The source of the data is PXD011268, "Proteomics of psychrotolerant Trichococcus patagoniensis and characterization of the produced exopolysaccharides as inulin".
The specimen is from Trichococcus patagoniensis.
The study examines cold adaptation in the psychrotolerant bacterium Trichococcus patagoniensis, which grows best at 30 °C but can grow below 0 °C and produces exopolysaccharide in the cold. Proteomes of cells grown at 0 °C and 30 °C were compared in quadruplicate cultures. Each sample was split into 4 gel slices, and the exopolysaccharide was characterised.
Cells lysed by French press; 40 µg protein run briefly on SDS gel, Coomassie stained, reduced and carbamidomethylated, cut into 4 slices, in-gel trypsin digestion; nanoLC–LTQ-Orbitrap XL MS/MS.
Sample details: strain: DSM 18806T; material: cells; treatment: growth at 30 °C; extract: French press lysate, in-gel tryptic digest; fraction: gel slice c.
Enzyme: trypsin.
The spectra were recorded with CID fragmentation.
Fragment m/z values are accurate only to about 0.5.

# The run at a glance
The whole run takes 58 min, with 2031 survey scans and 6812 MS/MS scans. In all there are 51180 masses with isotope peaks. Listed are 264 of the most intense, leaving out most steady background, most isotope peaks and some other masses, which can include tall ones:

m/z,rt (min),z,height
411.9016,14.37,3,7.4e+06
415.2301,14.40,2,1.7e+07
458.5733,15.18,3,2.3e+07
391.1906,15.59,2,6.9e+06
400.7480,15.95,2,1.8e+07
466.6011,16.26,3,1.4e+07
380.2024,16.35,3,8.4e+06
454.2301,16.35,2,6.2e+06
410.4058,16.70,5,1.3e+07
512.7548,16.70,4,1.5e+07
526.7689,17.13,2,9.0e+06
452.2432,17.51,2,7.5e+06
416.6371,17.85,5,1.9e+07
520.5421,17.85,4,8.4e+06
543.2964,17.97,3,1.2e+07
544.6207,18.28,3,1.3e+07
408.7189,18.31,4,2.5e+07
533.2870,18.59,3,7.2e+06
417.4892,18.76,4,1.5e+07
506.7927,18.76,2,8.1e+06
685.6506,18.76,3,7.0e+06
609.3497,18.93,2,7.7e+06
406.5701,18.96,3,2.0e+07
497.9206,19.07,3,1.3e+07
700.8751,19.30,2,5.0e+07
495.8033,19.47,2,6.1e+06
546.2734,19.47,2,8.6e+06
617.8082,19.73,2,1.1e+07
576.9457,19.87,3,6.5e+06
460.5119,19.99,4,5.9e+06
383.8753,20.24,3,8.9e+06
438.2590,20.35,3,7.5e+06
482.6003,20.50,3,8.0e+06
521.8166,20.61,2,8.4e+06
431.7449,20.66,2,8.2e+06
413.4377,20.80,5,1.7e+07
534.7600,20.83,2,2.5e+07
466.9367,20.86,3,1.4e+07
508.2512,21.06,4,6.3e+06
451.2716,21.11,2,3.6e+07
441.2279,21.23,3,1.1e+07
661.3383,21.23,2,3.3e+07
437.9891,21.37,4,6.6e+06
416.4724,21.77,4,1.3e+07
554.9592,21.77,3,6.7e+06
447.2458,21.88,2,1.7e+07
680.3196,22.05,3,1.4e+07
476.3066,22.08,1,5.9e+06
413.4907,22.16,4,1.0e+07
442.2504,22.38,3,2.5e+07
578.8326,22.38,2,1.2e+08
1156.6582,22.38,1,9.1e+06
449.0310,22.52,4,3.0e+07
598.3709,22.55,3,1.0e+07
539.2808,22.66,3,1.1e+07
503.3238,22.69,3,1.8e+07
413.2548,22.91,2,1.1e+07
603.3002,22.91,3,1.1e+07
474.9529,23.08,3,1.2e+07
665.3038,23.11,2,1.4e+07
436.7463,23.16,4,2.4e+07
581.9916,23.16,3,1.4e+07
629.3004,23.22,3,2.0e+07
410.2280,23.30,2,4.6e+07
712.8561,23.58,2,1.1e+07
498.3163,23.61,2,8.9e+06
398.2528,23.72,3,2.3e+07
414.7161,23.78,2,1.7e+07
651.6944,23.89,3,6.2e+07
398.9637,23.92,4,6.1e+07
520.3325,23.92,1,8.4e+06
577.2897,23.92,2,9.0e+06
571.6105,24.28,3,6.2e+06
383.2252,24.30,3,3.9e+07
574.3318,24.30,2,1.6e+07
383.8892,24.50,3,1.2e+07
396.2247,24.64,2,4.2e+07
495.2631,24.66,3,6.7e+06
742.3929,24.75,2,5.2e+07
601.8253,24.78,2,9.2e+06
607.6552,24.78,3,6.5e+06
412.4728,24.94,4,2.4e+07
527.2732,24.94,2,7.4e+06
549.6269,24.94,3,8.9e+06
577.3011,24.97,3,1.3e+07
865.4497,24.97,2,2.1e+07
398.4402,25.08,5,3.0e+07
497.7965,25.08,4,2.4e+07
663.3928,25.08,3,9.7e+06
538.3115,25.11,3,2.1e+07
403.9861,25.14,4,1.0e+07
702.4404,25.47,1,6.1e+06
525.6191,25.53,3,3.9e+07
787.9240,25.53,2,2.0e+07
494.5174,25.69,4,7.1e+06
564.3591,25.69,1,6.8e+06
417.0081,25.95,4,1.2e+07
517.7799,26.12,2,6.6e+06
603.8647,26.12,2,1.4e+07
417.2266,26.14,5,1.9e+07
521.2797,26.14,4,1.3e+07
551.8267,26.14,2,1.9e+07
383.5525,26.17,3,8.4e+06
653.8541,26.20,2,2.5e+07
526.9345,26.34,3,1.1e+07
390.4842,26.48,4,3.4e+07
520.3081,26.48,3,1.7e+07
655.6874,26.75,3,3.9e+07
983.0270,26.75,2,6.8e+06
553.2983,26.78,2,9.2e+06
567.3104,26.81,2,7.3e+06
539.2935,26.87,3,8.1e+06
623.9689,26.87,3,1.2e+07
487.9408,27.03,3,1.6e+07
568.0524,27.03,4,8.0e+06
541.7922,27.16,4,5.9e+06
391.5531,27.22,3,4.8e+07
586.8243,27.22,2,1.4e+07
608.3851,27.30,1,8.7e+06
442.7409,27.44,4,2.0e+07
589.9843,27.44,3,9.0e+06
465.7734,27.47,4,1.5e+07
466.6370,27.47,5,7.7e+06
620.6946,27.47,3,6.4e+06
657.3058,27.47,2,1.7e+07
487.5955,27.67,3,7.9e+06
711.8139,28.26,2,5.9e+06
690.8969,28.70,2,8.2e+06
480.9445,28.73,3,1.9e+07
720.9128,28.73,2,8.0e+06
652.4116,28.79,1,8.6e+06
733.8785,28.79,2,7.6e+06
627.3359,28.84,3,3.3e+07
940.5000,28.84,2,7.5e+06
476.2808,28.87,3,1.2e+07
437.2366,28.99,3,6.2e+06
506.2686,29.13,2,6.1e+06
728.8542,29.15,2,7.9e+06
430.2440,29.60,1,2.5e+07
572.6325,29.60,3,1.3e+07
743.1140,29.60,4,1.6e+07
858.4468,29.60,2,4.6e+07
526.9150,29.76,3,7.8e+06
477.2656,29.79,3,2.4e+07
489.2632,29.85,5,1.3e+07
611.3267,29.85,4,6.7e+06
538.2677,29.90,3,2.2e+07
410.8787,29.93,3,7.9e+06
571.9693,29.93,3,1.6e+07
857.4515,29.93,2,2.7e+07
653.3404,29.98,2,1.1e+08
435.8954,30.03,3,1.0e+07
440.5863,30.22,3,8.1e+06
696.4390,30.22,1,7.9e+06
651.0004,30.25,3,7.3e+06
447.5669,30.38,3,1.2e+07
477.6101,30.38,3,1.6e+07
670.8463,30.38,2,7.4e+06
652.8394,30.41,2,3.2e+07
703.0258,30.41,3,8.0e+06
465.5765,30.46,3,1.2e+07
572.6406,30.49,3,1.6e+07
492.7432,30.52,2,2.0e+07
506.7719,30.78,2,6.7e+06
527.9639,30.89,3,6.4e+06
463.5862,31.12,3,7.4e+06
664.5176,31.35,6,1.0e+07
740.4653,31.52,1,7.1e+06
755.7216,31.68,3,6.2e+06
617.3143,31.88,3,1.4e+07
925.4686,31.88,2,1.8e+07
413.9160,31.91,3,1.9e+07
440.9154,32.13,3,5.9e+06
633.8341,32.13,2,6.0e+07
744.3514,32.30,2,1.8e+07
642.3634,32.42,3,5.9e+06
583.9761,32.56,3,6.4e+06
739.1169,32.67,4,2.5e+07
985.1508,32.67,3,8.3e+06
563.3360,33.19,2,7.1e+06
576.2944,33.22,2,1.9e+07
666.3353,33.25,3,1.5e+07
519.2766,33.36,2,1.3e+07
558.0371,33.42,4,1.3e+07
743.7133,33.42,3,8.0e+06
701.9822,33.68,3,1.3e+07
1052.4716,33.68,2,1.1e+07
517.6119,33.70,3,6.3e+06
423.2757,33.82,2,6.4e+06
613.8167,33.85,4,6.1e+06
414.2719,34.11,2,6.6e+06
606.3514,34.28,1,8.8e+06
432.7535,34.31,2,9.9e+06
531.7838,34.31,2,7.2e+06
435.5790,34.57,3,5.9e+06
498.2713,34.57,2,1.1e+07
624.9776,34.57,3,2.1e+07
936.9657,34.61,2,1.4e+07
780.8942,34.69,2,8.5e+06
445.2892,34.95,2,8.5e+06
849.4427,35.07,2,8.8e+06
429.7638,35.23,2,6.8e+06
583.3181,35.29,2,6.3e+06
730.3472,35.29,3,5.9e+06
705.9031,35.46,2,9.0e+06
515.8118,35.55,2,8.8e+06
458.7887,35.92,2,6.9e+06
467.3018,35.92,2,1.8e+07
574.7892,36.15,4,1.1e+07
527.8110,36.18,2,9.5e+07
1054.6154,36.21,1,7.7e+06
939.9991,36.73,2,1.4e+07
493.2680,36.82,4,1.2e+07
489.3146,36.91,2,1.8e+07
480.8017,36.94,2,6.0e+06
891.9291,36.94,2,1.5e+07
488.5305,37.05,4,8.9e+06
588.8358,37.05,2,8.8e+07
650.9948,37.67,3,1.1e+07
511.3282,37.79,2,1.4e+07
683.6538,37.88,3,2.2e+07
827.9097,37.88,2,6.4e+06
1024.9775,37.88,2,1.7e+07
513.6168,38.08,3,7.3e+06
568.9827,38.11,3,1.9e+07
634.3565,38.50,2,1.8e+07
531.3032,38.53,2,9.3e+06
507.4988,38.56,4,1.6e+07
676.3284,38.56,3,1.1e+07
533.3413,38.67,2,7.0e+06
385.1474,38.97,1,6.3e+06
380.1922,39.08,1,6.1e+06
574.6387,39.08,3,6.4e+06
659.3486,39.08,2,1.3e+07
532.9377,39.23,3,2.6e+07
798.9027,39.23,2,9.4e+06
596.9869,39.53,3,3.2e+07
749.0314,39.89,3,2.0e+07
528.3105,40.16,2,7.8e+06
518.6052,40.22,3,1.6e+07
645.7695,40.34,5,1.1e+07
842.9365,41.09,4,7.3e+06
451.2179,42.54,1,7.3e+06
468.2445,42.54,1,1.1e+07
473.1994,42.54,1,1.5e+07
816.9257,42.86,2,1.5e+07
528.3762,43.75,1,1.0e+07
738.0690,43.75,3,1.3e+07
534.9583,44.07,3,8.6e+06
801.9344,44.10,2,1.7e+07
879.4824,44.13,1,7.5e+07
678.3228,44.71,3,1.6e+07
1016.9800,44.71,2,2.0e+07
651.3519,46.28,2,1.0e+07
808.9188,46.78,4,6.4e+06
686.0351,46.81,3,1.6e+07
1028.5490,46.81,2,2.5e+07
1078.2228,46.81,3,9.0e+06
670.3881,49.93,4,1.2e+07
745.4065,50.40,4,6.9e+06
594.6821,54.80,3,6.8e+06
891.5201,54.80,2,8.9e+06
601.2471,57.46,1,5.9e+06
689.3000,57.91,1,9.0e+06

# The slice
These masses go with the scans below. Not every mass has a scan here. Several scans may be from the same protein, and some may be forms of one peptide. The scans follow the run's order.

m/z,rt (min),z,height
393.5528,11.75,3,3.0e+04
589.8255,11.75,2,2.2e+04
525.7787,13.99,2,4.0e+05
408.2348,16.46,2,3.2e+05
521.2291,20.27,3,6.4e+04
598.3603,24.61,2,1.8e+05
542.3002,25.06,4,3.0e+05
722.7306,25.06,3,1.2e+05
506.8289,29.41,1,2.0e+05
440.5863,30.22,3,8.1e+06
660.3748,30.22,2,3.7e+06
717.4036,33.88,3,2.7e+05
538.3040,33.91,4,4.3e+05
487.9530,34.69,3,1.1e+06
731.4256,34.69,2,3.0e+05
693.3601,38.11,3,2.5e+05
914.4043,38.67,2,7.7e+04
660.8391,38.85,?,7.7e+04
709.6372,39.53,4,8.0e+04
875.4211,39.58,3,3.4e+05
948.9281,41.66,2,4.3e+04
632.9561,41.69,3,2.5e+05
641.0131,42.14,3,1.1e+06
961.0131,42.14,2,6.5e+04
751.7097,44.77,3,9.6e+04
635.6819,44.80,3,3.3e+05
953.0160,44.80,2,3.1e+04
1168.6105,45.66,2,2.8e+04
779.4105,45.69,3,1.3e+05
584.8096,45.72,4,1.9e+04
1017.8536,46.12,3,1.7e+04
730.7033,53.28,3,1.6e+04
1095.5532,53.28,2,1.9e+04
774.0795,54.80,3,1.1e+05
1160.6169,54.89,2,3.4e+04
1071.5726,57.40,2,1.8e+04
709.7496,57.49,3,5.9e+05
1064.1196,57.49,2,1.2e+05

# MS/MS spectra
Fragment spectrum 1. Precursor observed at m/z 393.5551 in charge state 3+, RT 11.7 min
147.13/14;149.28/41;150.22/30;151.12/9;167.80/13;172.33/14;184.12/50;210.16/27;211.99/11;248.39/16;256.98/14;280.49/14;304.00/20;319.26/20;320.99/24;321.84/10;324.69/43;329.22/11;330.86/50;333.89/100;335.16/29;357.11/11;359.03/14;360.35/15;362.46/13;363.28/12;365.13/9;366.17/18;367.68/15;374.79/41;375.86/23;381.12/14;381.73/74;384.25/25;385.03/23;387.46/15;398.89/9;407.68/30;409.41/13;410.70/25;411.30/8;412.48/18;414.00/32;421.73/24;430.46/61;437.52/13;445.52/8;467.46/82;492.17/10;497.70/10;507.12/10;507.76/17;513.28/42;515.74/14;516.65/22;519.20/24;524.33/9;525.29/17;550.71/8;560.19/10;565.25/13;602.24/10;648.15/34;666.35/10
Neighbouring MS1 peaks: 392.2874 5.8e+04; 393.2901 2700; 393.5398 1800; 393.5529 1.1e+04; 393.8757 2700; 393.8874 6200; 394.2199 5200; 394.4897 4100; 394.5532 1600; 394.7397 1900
Ranked matches:
1. KVDAVM(ox)TVATK 99%
From: Purine operon repressor PurR (C8U37_10353, A0A2T5IPD0)
Ions assigned:
333.89,y6(2+)
430.46,b8(2+)
330.86,b6(2+)
513.28,b5
414.00,b4
519.20,y5
516.65,b10(2+) or y10-18(2+)
319.26,y3
381.12,b7(2+)
256.98,b5(2+)
147.13,y1
666.35,y6

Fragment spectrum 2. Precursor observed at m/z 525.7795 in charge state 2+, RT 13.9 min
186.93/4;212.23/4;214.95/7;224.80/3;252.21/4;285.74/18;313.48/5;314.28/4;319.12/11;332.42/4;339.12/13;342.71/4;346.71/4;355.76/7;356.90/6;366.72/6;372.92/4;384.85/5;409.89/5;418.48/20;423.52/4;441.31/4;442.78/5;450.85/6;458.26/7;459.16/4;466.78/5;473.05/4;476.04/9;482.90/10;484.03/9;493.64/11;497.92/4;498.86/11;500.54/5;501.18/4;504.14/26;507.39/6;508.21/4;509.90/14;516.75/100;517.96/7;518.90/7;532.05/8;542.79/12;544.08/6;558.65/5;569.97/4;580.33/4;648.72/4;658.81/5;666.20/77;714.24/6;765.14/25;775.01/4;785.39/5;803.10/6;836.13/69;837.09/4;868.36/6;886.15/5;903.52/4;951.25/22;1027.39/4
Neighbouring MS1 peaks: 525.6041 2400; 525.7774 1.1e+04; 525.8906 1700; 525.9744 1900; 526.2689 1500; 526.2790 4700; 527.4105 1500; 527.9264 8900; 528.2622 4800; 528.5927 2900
Relative to scan 1, the neutral mass is about 128.10 Da lighter. Recurring here: scan 1's y3 and y6. Shifted by that mass: that scan's b4 to 285.74 (b3 here).
Ranked matches:
1. VDAVM(ox)TVATK 99%
From: Purine operon repressor PurR (C8U37_10353, A0A2T5IPD0)
Ions assigned:
516.75,precursor-18(2+)
666.20,y6
836.13,y8
504.14,a5
765.14,y7
951.25,y9
418.48,y8(2+)
285.74,b3
319.12,y3
476.04,y9(2+)
532.05,b5
214.95,b2
803.10,b8
714.24,b7-18
886.15,b9-18
186.93,a2
837.09,y8 iso1
501.18,y5-18

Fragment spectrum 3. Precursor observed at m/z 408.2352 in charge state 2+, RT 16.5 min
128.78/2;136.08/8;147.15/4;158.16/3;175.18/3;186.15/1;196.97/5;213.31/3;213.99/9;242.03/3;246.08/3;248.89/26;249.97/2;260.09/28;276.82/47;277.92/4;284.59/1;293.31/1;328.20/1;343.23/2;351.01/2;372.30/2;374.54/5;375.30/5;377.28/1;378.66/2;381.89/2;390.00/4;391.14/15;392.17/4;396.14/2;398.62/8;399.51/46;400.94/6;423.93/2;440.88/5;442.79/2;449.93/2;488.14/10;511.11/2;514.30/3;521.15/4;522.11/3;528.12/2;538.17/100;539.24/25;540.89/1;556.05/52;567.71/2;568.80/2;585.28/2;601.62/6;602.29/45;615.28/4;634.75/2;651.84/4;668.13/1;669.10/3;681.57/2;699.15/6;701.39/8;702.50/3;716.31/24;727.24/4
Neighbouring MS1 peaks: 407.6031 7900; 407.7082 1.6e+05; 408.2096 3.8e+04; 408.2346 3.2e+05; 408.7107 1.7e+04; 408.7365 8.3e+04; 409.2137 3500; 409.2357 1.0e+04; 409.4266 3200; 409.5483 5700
Ranked matches:
1. VNNIDLK 99%
From: Purine operon repressor PurR (C8U37_10353, A0A2T5IPD0)
Ions assigned:
538.17,b5-18
556.05,b5
399.51,precursor-18(2+)
602.29,y5
260.09,y2
716.31,y6
488.14,y4
213.99,b2
375.30,y3
196.97,b2-17
147.15,y1
242.03,y2-18

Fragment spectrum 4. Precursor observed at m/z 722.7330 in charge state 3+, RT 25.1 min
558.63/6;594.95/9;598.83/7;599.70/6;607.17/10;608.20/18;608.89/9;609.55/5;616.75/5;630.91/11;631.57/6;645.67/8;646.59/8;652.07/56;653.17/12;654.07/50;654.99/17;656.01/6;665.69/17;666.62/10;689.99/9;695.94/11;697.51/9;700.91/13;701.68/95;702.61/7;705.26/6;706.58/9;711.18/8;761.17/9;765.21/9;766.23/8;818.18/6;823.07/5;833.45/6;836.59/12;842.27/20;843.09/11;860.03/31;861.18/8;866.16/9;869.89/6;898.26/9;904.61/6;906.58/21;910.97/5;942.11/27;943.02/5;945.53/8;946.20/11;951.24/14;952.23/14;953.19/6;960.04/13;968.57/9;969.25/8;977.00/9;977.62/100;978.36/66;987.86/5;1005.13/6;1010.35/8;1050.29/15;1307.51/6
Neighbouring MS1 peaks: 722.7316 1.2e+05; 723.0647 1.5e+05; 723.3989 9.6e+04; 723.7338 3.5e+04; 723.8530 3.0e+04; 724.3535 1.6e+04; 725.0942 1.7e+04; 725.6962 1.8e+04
Ranked matches:
1. VIAAQYVDKKVDAVM(ox)TVATK 99%
From: Purine operon repressor PurR (C8U37_10353, A0A2T5IPD0)
Ions assigned:
977.62,y18(2+)
701.68,b13(2+)
652.07,y18(3+)
654.07,y12(2+)
860.03,b8
942.11,y17(2+)
906.58,y16(2+)
842.27,y15(2+) or b8-18
608.20,b11(2+)
665.69,b12(2+)
1050.29,y10
951.24,y9
960.04,b18(2+)
761.17,y14(2+)
765.21,y7
711.18,y13(2+)
861.18,b8 iso1
1010.35,b19(2+)
818.18,y8-18
558.63,b10(2+)

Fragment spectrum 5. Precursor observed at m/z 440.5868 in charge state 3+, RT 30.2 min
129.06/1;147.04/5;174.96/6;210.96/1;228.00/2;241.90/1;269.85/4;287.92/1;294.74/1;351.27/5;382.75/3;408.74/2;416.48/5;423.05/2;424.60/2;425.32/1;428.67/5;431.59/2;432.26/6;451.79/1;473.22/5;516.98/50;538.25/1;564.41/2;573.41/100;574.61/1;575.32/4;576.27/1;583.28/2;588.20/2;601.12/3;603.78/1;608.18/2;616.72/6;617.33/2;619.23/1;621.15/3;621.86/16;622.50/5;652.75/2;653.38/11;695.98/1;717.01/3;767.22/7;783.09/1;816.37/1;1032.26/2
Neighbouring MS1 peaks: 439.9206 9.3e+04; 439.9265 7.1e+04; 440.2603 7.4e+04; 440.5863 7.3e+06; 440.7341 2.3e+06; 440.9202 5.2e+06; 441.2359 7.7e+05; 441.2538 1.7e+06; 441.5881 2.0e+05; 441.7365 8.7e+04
Ranked matches:
1. SSISEDLSIIKK 99%
From: Purine operon repressor PurR (C8U37_10353, A0A2T5IPD0)
Ions assigned:
573.41,y10(2+)
516.98,y9(2+)
174.96,b2
616.72,y11(2+)
351.27,y6(2+)
473.22,y8(2+)
382.75,y10(3+)
601.12,b6-18
588.20,y5

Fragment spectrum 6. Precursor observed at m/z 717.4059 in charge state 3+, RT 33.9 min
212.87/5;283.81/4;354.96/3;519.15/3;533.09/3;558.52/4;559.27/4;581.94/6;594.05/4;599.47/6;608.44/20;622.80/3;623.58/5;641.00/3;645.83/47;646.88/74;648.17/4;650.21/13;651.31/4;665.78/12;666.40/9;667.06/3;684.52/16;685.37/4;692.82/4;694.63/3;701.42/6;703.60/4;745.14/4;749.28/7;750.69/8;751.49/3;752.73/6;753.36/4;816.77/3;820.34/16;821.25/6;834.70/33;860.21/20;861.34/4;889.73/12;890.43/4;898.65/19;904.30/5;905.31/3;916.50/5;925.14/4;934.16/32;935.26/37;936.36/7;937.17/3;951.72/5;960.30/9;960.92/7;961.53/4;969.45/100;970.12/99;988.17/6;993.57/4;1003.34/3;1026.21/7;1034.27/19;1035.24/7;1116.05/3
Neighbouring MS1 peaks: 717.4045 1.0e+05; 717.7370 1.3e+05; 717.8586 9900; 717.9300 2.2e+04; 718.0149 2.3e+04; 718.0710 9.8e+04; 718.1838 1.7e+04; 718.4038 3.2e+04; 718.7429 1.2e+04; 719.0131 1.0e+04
Relative to scan 4, this peptide measures about 15.98 Da lighter. Recurring here: that scan's b8, b11(2+), b12(2+) and b13(2+). Shifted by that mass, divided by the ion's charge: scan 4's y7 to 749.28, y9 to 935.26, y10 to 1034.27, y12(2+) to 645.83, y14(2+) to 752.73.
Ranked matches:
1. VIAAQYVDKKVDAVMTVATK 99%
From: Purine operon repressor PurR (C8U37_10353, A0A2T5IPD0)
Ions assigned:
969.45,y18(2+)
646.88,y18(3+)
645.83,y12(2+)
935.26,y9
834.70,y15(2+)
934.16,y17(2+)
860.21,b8
608.44,b11(2+)
898.65,y16(2+)
1034.27,y10
684.52,y19(3+)
820.34,y8
650.21,y6
665.78,b12(2+)
889.73,y16-18(2+) or y16-17(2+)
960.30,a9 or y18-18(2+)
750.69,b14(2+)
749.28,y7
1035.24,y10 iso1
936.36,y9 iso1
752.73,y14(2+)
701.42,b13(2+)
821.25,y8 iso1
916.50,b17(2+)
212.87,b2
861.34,b8 iso1
651.31,y6 iso1
745.14,b7
354.96,b4
519.15,y5

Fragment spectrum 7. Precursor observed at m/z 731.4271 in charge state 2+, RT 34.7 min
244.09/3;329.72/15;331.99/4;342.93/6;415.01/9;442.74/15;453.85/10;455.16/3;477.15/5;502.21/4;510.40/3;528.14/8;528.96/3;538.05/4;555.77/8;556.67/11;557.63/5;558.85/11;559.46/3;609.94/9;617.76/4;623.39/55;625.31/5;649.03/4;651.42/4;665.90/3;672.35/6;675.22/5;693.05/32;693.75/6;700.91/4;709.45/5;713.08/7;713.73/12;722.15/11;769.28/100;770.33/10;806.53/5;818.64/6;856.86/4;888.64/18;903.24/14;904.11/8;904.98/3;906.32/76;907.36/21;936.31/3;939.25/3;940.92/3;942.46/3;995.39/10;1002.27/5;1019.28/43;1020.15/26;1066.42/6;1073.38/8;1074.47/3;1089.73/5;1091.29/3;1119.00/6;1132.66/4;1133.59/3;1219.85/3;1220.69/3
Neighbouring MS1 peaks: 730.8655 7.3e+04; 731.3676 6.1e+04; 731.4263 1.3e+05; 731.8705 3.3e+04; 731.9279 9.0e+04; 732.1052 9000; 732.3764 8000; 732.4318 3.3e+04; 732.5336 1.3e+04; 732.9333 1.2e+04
Ranked matches:
1. TDLLIHPIGLGANK 99%
From: Aryl-alcohol dehydrogenase-like predicted oxidoreductase (C8U37_1303, A0A2T5I8X1)
Ions assigned:
769.28,y8
906.32,y9
623.39,y12(2+)
1019.28,y10
693.05,b6
1020.15,y10 iso1
907.36,y9 iso1
329.72,b3
903.24,b8
558.85,y6
722.15,precursor-18(2+)
556.67,b11-18(2+)
770.33,y8 iso1
453.85,y9(2+)
415.01,a4
1073.38,b10
904.11,b8 iso1
528.14,a5
1002.27,y10-17
675.22,b6-18
538.05,b5-18
502.21,y5
331.99,y3
1074.47,b10 iso1

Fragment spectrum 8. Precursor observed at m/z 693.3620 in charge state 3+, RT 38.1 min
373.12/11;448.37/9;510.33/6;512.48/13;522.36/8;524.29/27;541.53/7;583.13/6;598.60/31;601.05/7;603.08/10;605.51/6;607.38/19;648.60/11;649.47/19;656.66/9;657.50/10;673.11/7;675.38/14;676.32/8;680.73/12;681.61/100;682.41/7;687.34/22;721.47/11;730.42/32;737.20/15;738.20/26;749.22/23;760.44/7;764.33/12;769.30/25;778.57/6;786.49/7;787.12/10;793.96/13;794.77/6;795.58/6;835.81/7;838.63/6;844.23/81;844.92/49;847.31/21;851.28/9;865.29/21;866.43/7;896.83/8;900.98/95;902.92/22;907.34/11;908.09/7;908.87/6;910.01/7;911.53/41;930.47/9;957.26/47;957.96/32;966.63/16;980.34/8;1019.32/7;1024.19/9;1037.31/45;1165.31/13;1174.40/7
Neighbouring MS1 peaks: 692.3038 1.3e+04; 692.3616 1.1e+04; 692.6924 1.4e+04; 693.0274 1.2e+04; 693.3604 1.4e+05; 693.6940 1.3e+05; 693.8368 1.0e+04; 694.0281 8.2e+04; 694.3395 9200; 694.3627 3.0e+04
Ranked matches:
1. QQQRPQFQGDTYLDILK 99%
From: Aryl-alcohol dehydrogenase-like predicted oxidoreductase (C8U37_1303, A0A2T5I8X1)
Ions assigned:
900.98,b15-18(2+)
844.23,b14-18(2+)
957.26,b16-18(2+)
1037.31,y9
911.53,y15(2+)
730.42,b12-18(2+)
738.20,a6
769.30,y13(2+)
749.22,b6-17
687.34,precursor-18(3+)
865.29,y7
847.31,y14(2+) or y7-18
607.38,b10(2+)
966.63,b16(2+) or y16-18(2+)
1165.31,y10
764.33,y6
373.12,y3
657.50,b11(2+)
656.66,y11(2+)
980.34,y8
866.43,y7 iso1
910.01,b15(2+)
601.05,y5
1019.32,y9-18

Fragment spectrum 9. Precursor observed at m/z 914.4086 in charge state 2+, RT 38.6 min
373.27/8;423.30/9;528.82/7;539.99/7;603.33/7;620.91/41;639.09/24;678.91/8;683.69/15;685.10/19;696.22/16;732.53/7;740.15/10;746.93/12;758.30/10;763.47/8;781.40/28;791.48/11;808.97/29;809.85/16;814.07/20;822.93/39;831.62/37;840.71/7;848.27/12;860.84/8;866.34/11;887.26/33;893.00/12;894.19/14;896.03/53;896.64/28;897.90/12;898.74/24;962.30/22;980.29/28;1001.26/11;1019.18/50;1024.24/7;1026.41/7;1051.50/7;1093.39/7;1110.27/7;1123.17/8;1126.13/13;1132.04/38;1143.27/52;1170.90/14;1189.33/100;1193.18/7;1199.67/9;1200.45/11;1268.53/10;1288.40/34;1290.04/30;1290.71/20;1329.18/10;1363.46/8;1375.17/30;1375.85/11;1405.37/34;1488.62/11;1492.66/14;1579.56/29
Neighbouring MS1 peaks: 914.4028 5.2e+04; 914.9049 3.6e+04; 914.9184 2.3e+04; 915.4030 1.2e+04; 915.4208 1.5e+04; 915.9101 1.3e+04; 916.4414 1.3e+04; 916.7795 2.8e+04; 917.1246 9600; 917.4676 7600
Ranked matches:
1. DHSISVGLGNYFDSSTE 99%
From: Purine operon repressor PurR (C8U37_10353, A0A2T5IPD0)
Ions assigned:
1189.33,y11
1143.27,b11
1019.18,y9
1132.04,y10
1288.40,y12
1405.37,b13
1375.17,y13
1579.56,b15
980.29,b10
639.09,b6
962.30,y8 or b10-18
685.10,y6
696.22,b7
1492.66,b14
746.93,b14(2+)
848.27,y7 or b9-18
1001.26,y9-18
1488.62,y14
866.34,b9
539.99,b5
840.71,b16(2+)

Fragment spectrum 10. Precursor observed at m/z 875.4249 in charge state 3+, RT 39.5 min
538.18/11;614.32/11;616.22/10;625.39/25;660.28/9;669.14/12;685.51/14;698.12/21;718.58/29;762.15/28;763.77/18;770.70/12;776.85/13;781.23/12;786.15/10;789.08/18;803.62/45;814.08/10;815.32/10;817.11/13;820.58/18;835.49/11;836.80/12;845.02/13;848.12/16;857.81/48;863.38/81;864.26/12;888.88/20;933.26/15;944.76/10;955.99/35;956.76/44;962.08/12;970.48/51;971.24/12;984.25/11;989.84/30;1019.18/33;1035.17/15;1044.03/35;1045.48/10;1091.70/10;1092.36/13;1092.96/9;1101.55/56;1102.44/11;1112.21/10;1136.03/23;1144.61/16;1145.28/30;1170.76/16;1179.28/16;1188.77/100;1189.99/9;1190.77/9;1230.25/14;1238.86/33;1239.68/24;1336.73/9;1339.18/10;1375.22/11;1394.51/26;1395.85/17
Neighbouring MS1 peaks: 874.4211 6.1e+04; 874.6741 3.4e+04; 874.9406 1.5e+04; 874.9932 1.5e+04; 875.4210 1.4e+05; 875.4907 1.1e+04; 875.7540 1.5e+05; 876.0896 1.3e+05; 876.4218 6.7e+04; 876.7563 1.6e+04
Relative to scan 9, this peptide measures about 796.45 Da heavier. Shared peaks include scan 9's y9. Moved by the same mass, divided by the ion's charge: that scan's b5 to 1336.73 (b12 here), b14(2+) to 1145.28 (b21(2+) here), b16(2+) to 1238.86 (b23(2+) here).
Ranked matches:
1. VNNIDLKDHSISVGLGNYFDSSTE 99%
From: Purine operon repressor PurR (C8U37_10353, A0A2T5IPD0)
Ions assigned:
1188.77,b22(2+)
1101.55,b20(2+)
970.48,b18(2+)
803.62,b15(2+)
1044.03,b19(2+)
1238.86,b23(2+)
1019.18,y9
1145.28,b21(2+)
718.58,b13(2+)
625.39,b11(2+)
888.88,b17(2+)
1035.17,y19(2+) or b19-18(2+)
1230.25,b23-18(2+)
669.14,b12(2+) or b6
538.18,y5
1336.73,b12

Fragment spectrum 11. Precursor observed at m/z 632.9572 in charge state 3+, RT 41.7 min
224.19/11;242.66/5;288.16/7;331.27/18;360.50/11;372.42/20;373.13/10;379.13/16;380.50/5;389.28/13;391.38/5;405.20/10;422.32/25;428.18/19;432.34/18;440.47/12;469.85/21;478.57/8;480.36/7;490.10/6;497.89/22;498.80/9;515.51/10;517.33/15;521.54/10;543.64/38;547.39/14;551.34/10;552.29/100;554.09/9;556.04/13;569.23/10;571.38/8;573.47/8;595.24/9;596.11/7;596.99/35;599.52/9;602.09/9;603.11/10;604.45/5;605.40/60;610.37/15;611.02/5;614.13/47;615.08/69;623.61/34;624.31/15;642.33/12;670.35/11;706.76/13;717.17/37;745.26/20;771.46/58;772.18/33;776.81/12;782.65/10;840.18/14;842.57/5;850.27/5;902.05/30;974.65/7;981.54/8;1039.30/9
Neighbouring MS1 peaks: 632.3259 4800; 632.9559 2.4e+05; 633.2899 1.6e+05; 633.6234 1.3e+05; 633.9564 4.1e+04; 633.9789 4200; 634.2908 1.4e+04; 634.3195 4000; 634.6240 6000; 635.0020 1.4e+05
Ranked matches:
1. EIIEEMC(cam)EIMNSKDR 90%
From: Purine operon repressor PurR (C8U37_10353, A0A2T5IPD0)
Ions assigned:
552.29,y13(3+)
771.46,y12(2+)
614.13,b5
745.26,b6
432.34,y7(2+)
706.76,y11(2+)
642.33,y10(2+)

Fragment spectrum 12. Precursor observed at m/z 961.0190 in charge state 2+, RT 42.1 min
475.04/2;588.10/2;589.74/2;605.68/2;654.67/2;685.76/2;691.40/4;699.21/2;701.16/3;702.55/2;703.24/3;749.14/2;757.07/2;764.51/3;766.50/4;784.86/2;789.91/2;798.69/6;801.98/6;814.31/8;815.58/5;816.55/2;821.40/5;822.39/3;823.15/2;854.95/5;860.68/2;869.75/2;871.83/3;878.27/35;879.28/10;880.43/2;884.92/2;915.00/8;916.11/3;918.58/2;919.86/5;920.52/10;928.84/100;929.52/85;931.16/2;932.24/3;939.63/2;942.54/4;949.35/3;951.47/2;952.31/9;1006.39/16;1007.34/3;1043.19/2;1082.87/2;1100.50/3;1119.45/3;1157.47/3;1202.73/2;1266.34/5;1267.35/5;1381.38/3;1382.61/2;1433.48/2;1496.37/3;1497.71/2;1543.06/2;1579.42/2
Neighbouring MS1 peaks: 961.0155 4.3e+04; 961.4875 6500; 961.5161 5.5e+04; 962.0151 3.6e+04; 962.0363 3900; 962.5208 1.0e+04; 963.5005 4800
Ranked matches:
1. VLIVDDFLKGGGTINGM(ox)R 99%
From: Purine operon repressor PurR (C8U37_10353, A0A2T5IPD0)
Ions assigned:
878.27,y9
1006.39,y10
879.28,y9 iso1
821.40,y8
854.95,y16(2+)
691.40,y13(2+)
1007.34,y10 iso1
1100.50,b10
1119.45,y11
1157.47,b11
822.39,y8 iso1

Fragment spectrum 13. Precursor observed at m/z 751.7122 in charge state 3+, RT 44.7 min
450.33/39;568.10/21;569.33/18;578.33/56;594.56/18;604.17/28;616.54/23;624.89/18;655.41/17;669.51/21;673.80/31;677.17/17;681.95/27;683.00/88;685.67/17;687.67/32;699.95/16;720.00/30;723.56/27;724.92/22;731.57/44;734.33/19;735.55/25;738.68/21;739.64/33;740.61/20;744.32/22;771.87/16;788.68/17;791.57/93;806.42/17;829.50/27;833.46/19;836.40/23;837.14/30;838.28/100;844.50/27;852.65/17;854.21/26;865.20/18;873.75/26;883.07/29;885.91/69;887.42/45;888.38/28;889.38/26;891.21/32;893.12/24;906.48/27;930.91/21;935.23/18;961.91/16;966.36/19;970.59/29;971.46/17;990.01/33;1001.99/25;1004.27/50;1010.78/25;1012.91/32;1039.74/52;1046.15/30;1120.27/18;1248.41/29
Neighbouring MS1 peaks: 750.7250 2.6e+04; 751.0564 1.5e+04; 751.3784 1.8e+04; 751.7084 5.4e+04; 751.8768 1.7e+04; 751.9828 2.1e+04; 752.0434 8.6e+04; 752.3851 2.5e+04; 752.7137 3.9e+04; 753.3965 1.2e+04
Ranked matches:
1. AAGIAAIDTVYSDVDNVQGFAR 99%
From: Citrate lyase subunit beta (C8U37_103109, A0A2T5IPH3)
Ions assigned:
838.28,b17(2+)
683.00,b8
578.33,y5
1039.74,b21(2+)
1004.27,b20(2+)
731.57,b15(2+)
450.33,y4
1248.41,b13
604.17,y11(2+)
735.55,y13(2+)
930.91,b19(2+)
568.10,b7
1120.27,y10
935.23,y17(2+)
624.89,b13(2+)
865.20,b10-18
788.68,b16(2+)
685.67,y12(2+)
677.17,y6

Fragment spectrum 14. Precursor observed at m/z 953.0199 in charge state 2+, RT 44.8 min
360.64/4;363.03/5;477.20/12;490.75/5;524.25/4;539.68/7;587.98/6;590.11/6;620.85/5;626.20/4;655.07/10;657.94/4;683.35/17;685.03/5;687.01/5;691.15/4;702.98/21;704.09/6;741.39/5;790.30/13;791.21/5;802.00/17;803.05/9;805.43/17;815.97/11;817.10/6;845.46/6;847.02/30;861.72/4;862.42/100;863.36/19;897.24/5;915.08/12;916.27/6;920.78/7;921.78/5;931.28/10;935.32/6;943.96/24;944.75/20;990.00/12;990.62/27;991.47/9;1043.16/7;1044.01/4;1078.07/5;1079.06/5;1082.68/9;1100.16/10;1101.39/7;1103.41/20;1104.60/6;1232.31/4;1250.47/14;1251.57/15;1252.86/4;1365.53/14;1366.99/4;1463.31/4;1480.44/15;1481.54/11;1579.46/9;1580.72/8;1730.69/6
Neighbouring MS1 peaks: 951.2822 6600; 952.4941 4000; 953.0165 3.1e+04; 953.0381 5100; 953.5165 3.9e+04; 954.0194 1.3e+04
Against scan 12, the neutral mass is about 16.00 Da lighter. Moved by the same mass, divided by the ion's charge: scan 12's y8 to 805.43, y9 to 862.42, y10 to 990.62, y11 to 1103.41, y13(2+) to 683.35.
Ranked matches:
1. VLIVDDFLKGGGTINGMR 99%
From: Purine operon repressor PurR (C8U37_10353, A0A2T5IPD0)
Ions assigned:
862.42,y9
847.02,y16(2+)
990.62,y10
943.96,precursor-18(2+)
1103.41,y11
863.36,y9 iso1
683.35,y13(2+)
802.00,b7
805.43,y8
1480.44,y14
1250.47,y12
1365.53,y13
790.30,y15(2+)
477.20,y4
915.08,b8
1481.54,y14 iso1
655.07,b6
991.47,y10 iso1
1579.46,y15
803.05,b7 iso1
1730.69,b17
590.11,y5
1104.60,y11 iso1
916.27,b8 iso1
363.03,y3
897.24,b8-18
691.15,y6

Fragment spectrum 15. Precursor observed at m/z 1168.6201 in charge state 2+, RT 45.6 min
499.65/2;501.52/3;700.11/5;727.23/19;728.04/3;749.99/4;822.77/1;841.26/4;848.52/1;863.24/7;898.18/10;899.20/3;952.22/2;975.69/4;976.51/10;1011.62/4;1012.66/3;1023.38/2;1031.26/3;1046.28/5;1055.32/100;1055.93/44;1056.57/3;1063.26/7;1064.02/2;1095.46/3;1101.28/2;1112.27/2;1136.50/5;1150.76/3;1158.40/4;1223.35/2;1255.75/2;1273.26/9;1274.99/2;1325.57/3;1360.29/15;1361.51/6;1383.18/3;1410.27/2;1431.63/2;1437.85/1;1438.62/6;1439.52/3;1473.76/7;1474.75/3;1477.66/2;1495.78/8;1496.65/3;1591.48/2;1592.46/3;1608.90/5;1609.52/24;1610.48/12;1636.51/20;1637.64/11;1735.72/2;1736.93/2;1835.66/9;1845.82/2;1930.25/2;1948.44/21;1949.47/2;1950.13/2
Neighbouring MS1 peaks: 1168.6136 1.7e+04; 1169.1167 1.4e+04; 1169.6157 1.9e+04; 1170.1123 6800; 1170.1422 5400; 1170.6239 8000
Ranked matches:
1. LLPGGYVYLSDM(ox)LGNPEILQK 99%
From: Purine operon repressor PurR (C8U37_10353, A0A2T5IPD0)
Ions assigned:
1055.32,y19(2+)
1609.52,b15
1636.51,y14
727.23,y6
1360.29,y12
1610.48,b15 iso1
1637.64,y14 iso1
976.51,b9
898.18,y8
1273.26,y11
1835.66,b17
1495.78,b14
1063.26,b10
863.24,b8
1438.62,b13
700.11,b7
841.26,y7
1011.62,y9
1158.40,y10
1439.52,b13 iso1
1496.65,b14 iso1
899.20,y8 iso1
728.04,y6 iso1
1012.66,y9 iso1
1325.57,b12
1592.46,b15-17
1735.72,y15
1591.48,b15-18

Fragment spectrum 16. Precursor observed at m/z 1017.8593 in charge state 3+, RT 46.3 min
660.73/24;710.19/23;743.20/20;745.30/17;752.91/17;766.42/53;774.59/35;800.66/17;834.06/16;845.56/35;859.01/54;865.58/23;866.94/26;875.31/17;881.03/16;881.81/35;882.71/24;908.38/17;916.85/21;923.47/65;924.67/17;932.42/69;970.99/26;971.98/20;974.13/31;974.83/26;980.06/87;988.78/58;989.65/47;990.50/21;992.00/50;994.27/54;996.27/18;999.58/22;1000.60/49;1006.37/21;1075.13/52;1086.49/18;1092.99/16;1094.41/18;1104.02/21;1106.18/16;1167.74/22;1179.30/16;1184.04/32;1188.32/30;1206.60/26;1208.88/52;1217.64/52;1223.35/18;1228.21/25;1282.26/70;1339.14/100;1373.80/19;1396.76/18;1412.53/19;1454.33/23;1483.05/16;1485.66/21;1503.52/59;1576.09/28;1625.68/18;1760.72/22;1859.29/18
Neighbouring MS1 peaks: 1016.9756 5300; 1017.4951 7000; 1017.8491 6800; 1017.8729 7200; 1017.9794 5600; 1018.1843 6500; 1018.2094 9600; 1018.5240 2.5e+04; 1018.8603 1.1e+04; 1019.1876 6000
Ranked matches:
1. GAHQVTETGIVLNNNPAFLTEQVENSLR 99%
From: Aryl-alcohol dehydrogenase-like predicted oxidoreductase (C8U37_1303, A0A2T5I8X1)
Ions assigned:
1339.14,b25(2+)
980.06,y17(2+)
1282.26,b24(2+)
932.42,b18(2+)
923.47,y16(2+)
1503.52,y13
988.78,b19(2+)
994.27,b10
859.01,b17(2+)
1217.64,b23(2+)
1075.13,y9
774.59,b15(2+)
974.13,y8
1188.32,y10
970.99,y17-18(2+)
1206.60,b12
660.73,b13(2+)
1167.74,b22(2+)
1104.02,b21(2+)
1086.49,y19(2+)
881.03,b9

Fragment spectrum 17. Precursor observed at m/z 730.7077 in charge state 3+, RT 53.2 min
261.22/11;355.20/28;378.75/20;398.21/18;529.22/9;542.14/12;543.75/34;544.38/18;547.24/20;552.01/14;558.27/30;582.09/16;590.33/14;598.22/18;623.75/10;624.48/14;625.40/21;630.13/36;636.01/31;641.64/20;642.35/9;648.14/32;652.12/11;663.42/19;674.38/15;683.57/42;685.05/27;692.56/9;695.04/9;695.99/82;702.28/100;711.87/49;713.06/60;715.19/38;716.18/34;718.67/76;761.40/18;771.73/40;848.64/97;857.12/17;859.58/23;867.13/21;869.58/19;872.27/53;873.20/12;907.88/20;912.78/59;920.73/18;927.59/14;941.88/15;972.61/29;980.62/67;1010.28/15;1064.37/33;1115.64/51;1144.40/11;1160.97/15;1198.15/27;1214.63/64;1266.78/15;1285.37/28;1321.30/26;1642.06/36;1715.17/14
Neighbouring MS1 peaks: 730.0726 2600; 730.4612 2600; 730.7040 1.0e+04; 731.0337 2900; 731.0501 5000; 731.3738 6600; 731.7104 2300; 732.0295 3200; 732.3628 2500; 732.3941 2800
Ranked matches:
1. TETAQDIIDVDEVITAVETK 90%
From: Citrate lyase subunit beta (C8U37_103109, A0A2T5IPH3)
Ions assigned:
980.62,y18(2+)
872.27,b8
771.73,b14(2+)
715.19,b13(2+)
543.75,b10(2+)
648.14,y6
907.88,b17(2+)
547.24,y5
761.40,y7
873.20,b8 iso1
529.22,y5-18

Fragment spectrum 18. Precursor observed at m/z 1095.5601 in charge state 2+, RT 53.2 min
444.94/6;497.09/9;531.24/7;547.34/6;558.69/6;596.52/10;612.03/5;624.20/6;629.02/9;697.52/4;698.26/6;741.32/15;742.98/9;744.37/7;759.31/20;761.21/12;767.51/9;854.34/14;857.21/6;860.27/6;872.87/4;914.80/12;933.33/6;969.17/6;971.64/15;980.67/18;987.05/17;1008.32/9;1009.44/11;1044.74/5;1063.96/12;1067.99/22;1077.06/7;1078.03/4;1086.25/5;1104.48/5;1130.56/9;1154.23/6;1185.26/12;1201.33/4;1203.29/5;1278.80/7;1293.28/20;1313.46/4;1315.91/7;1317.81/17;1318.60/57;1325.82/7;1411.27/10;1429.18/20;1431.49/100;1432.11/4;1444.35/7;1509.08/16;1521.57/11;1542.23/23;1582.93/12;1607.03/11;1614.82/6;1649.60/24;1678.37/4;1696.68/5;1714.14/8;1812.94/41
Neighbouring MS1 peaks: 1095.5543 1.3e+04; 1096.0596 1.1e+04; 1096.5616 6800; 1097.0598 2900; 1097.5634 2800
The same neutral mass as scan 17, in a different charge state and at about the same time. Recurring here: scan 17's y5, y7 and y18(2+).
Ranked matches:
1. TETAQDIIDVDEVITAVETK 99%
From: Citrate lyase subunit beta (C8U37_103109, A0A2T5IPH3)
Ions assigned:
1431.49,y13
1318.60,y12
759.31,b7
980.67,y18(2+)
987.05,b9
741.32,b7-18
854.34,b8-18
761.21,y7
1411.27,b13-18
629.02,b6-17
531.24,b5
860.27,y8
969.17,b9-18
547.34,y5
1104.48,y10
1203.29,y11
1044.74,y19(2+)
1696.68,b16-18
1313.46,b12-17
1201.33,b11

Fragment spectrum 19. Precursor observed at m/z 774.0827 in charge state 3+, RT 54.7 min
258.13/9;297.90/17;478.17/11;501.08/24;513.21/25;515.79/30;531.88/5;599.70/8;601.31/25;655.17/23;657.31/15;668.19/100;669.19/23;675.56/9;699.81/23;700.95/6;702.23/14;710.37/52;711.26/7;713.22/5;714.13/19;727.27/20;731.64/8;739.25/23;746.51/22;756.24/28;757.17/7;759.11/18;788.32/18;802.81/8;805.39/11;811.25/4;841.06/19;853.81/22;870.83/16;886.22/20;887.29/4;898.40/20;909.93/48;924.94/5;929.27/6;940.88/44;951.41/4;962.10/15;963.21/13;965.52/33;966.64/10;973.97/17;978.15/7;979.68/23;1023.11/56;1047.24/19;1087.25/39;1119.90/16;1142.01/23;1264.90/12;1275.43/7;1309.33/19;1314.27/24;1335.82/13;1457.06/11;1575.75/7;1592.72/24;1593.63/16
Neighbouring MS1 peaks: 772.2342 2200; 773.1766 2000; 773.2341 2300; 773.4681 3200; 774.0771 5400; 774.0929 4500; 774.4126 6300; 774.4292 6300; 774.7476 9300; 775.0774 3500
Relative to scan 15, this peptide measures about 16.00 Da lighter. Shared peaks include scan 15's y6 and y8. Shifted by that mass, divided by the ion's charge: scan 15's y19(2+) to 1047.24.
Ranked matches:
1. LLPGGYVYLSDMLGNPEILQK 90%
From: Purine operon repressor PurR (C8U37_10353, A0A2T5IPD0)
Ions assigned:
1023.11,b19(2+)
710.37,y6-17
1087.25,b20(2+)
601.31,b6
501.08,y4
655.17,b12(2+)
898.40,y8
727.27,y6
1047.24,y19(2+)
788.32,b15-18(2+)
258.13,y2-17
711.26,y6-17 iso1
1575.75,b15-18
811.25,y14(2+)

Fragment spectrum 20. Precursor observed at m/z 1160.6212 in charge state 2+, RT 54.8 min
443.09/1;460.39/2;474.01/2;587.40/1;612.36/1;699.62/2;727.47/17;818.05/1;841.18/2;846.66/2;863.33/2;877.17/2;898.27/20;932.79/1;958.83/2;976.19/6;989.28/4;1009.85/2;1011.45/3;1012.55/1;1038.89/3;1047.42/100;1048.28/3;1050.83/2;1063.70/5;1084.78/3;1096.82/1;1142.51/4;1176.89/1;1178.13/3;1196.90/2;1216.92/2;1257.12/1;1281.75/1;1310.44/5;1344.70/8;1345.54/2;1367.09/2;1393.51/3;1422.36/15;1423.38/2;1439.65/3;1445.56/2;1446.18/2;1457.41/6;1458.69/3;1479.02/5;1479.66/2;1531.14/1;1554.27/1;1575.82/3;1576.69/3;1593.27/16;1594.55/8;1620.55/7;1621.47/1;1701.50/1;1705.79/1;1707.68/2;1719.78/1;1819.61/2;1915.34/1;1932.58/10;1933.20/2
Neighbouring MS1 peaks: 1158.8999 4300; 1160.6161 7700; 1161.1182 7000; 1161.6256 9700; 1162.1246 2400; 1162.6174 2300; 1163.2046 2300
The same neutral mass as scan 19, at another charge and at about the same time. Recurring here: scan 19's y6, y8 and y19(2+).
Ranked matches:
1. LLPGGYVYLSDMLGNPEILQK 99%
From: Purine operon repressor PurR (C8U37_10353, A0A2T5IPD0)
Ions assigned:
1047.42,y19(2+)
898.27,y8
727.47,y6
1422.36,b13
1932.58,b18
1620.55,y14
976.19,b9
1457.41,y13
1142.51,y10
1178.13,b11
1439.65,y13-18
1011.45,y9
863.33,b8
1479.66,b14
1423.38,b13 iso1
1621.47,y14 iso1
1012.55,y9 iso1

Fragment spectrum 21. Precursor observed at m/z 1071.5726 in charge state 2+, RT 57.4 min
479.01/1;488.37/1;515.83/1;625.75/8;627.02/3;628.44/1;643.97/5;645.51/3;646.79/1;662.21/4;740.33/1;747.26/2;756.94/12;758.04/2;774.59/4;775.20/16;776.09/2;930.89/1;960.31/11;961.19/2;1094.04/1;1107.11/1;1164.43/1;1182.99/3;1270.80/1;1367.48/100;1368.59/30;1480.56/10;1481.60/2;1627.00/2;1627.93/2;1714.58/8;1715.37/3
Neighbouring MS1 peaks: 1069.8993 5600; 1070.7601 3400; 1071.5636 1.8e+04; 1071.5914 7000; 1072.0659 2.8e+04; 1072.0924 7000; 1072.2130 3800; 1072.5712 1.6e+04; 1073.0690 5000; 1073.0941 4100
Ranked matches:
1. EQGISFIPYFPFASGLLAGK 90%
From: Aryl-alcohol dehydrogenase-like predicted oxidoreductase (C8U37_1303, A0A2T5I8X1)
Ions assigned:
1367.48,y13
1368.59,y13 iso1
775.20,b7
756.94,b7-18
960.31,y10
1480.56,y14 or b13-17
1714.58,y16
643.97,b6-18
662.21,b6
776.09,b7 iso1
747.26,a7
758.04,b7-18 iso1
961.19,y10 iso1
1164.43,b10-18

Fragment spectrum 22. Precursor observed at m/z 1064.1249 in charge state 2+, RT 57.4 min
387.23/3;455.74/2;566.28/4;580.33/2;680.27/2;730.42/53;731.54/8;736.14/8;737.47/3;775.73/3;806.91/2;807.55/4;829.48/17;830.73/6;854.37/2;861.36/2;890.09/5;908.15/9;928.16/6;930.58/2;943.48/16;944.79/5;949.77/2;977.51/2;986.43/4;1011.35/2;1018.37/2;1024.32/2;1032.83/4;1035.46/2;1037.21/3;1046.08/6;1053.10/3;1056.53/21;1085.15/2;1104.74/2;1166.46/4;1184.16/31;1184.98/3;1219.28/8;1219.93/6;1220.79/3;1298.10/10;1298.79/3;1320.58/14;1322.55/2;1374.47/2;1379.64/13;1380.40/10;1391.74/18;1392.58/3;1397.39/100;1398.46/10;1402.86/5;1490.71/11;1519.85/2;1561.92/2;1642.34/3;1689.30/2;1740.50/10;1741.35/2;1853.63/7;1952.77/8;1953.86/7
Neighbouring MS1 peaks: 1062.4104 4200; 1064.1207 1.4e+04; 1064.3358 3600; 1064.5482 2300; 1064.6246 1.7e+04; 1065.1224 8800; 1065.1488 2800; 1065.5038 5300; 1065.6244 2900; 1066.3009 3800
Ranked matches:
1. GVPIAQAVATYLNVPFVIVR 99%
From: Purine operon repressor PurR (C8U37_10353, A0A2T5IPD0)
Ions assigned:
1397.39,b14
730.42,y6
1056.53,y9
1391.74,y12
829.48,y7
943.48,y8
1320.58,y11
1379.64,b14-18
1490.71,y13
1740.50,b17
1398.46,b14 iso1
908.15,b10
1219.28,y10
736.14,b8
1952.77,b19
731.54,y6 iso1
1166.46,b12-18
807.55,b9
566.28,b6
1392.58,y12 iso1
387.23,y3
1741.35,b17 iso1

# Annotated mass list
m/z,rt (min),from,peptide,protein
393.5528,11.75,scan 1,KVDAVM(ox)TVATK,Purine operon repressor PurR (A0A2T5IPD0)
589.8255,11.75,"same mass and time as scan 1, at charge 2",KVDAVM(ox)TVATK,Purine operon repressor PurR (A0A2T5IPD0)
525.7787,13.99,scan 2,VDAVM(ox)TVATK,Purine operon repressor PurR (A0A2T5IPD0)
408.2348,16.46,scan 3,VNNIDLK,Purine operon repressor PurR (A0A2T5IPD0)
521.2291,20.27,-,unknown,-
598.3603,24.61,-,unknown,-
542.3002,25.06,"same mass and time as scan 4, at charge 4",VIAAQYVDKKVDAVM(ox)TVATK,Purine operon repressor PurR (A0A2T5IPD0)
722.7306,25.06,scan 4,VIAAQYVDKKVDAVM(ox)TVATK,Purine operon repressor PurR (A0A2T5IPD0)
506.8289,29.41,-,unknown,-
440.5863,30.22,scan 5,SSISEDLSIIKK,Purine operon repressor PurR (A0A2T5IPD0)
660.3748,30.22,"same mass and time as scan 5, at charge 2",SSISEDLSIIKK,Purine operon repressor PurR (A0A2T5IPD0)
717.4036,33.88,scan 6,VIAAQYVDKKVDAVMTVATK,Purine operon repressor PurR (A0A2T5IPD0)
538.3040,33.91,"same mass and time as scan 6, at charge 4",VIAAQYVDKKVDAVMTVATK,Purine operon repressor PurR (A0A2T5IPD0)
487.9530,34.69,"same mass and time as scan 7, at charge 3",TDLLIHPIGLGANK,Aryl-alcohol dehydrogenase-like predicted oxidoreductase (A0A2T5I8X1)
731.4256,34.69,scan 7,TDLLIHPIGLGANK,Aryl-alcohol dehydrogenase-like predicted oxidoreductase (A0A2T5I8X1)
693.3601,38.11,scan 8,QQQRPQFQGDTYLDILK,Aryl-alcohol dehydrogenase-like predicted oxidoreductase (A0A2T5I8X1)
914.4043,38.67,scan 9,DHSISVGLGNYFDSSTE,Purine operon repressor PurR (A0A2T5IPD0)
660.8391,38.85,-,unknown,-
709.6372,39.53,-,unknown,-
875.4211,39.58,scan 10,VNNIDLKDHSISVGLGNYFDSSTE,Purine operon repressor PurR (A0A2T5IPD0)
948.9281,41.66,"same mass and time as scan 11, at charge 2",EIIEEMC(cam)EIMNSKDR,Purine operon repressor PurR (A0A2T5IPD0)
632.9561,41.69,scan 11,EIIEEMC(cam)EIMNSKDR,Purine operon repressor PurR (A0A2T5IPD0)
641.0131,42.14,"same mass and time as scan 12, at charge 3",VLIVDDFLKGGGTINGM(ox)R,Purine operon repressor PurR (A0A2T5IPD0)
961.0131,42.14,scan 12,VLIVDDFLKGGGTINGM(ox)R,Purine operon repressor PurR (A0A2T5IPD0)
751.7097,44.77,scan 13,AAGIAAIDTVYSDVDNVQGFAR,Citrate lyase subunit beta (A0A2T5IPH3)
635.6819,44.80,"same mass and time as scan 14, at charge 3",VLIVDDFLKGGGTINGMR,Purine operon repressor PurR (A0A2T5IPD0)
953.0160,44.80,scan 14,VLIVDDFLKGGGTINGMR,Purine operon repressor PurR (A0A2T5IPD0)
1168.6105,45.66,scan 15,LLPGGYVYLSDM(ox)LGNPEILQK,Purine operon repressor PurR (A0A2T5IPD0)
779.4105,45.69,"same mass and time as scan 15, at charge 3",LLPGGYVYLSDM(ox)LGNPEILQK,Purine operon repressor PurR (A0A2T5IPD0)
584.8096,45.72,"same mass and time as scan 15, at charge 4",LLPGGYVYLSDM(ox)LGNPEILQK,Purine operon repressor PurR (A0A2T5IPD0)
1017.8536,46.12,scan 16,GAHQVTETGIVLNNNPAFLTEQVENSLR,Aryl-alcohol dehydrogenase-like predicted oxidoreductase (A0A2T5I8X1)
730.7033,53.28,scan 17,TETAQDIIDVDEVITAVETK,Citrate lyase subunit beta (A0A2T5IPH3)
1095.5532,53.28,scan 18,TETAQDIIDVDEVITAVETK,Citrate lyase subunit beta (A0A2T5IPH3)
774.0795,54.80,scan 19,LLPGGYVYLSDMLGNPEILQK,Purine operon repressor PurR (A0A2T5IPD0)
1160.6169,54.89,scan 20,LLPGGYVYLSDMLGNPEILQK,Purine operon repressor PurR (A0A2T5IPD0)
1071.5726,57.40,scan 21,EQGISFIPYFPFASGLLAGK,Aryl-alcohol dehydrogenase-like predicted oxidoreductase (A0A2T5I8X1)
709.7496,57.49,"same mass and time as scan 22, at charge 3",GVPIAQAVATYLNVPFVIVR,Purine operon repressor PurR (A0A2T5IPD0)
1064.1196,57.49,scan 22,GVPIAQAVATYLNVPFVIVR,Purine operon repressor PurR (A0A2T5IPD0)

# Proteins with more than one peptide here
- Scans 1, 2, 3, 4, 5, 6, 9, 10, 11, 12, 14, 15, 19, 20 and 22: 11 peptides of Purine operon repressor PurR (C8U37_10353, A0A2T5IPD0). These scans cover residues 38-49, 82-117, 121-160, 199-216 and 252-275 of its 275 residues.
- Scans 7, 8, 16 and 21: 4 peptides of Aryl-alcohol dehydrogenase-like predicted oxidoreductase (C8U37_1303, A0A2T5I8X1). These scans cover residues 10-23, 85-112, 195-214 and 225-241 of its 315 residues.
- Scans 13, 17 and 18: 2 peptides of Citrate lyase subunit beta (C8U37_103109, A0A2T5IPH3). These scans cover residues 95-114 and 185-206 of its 296 residues.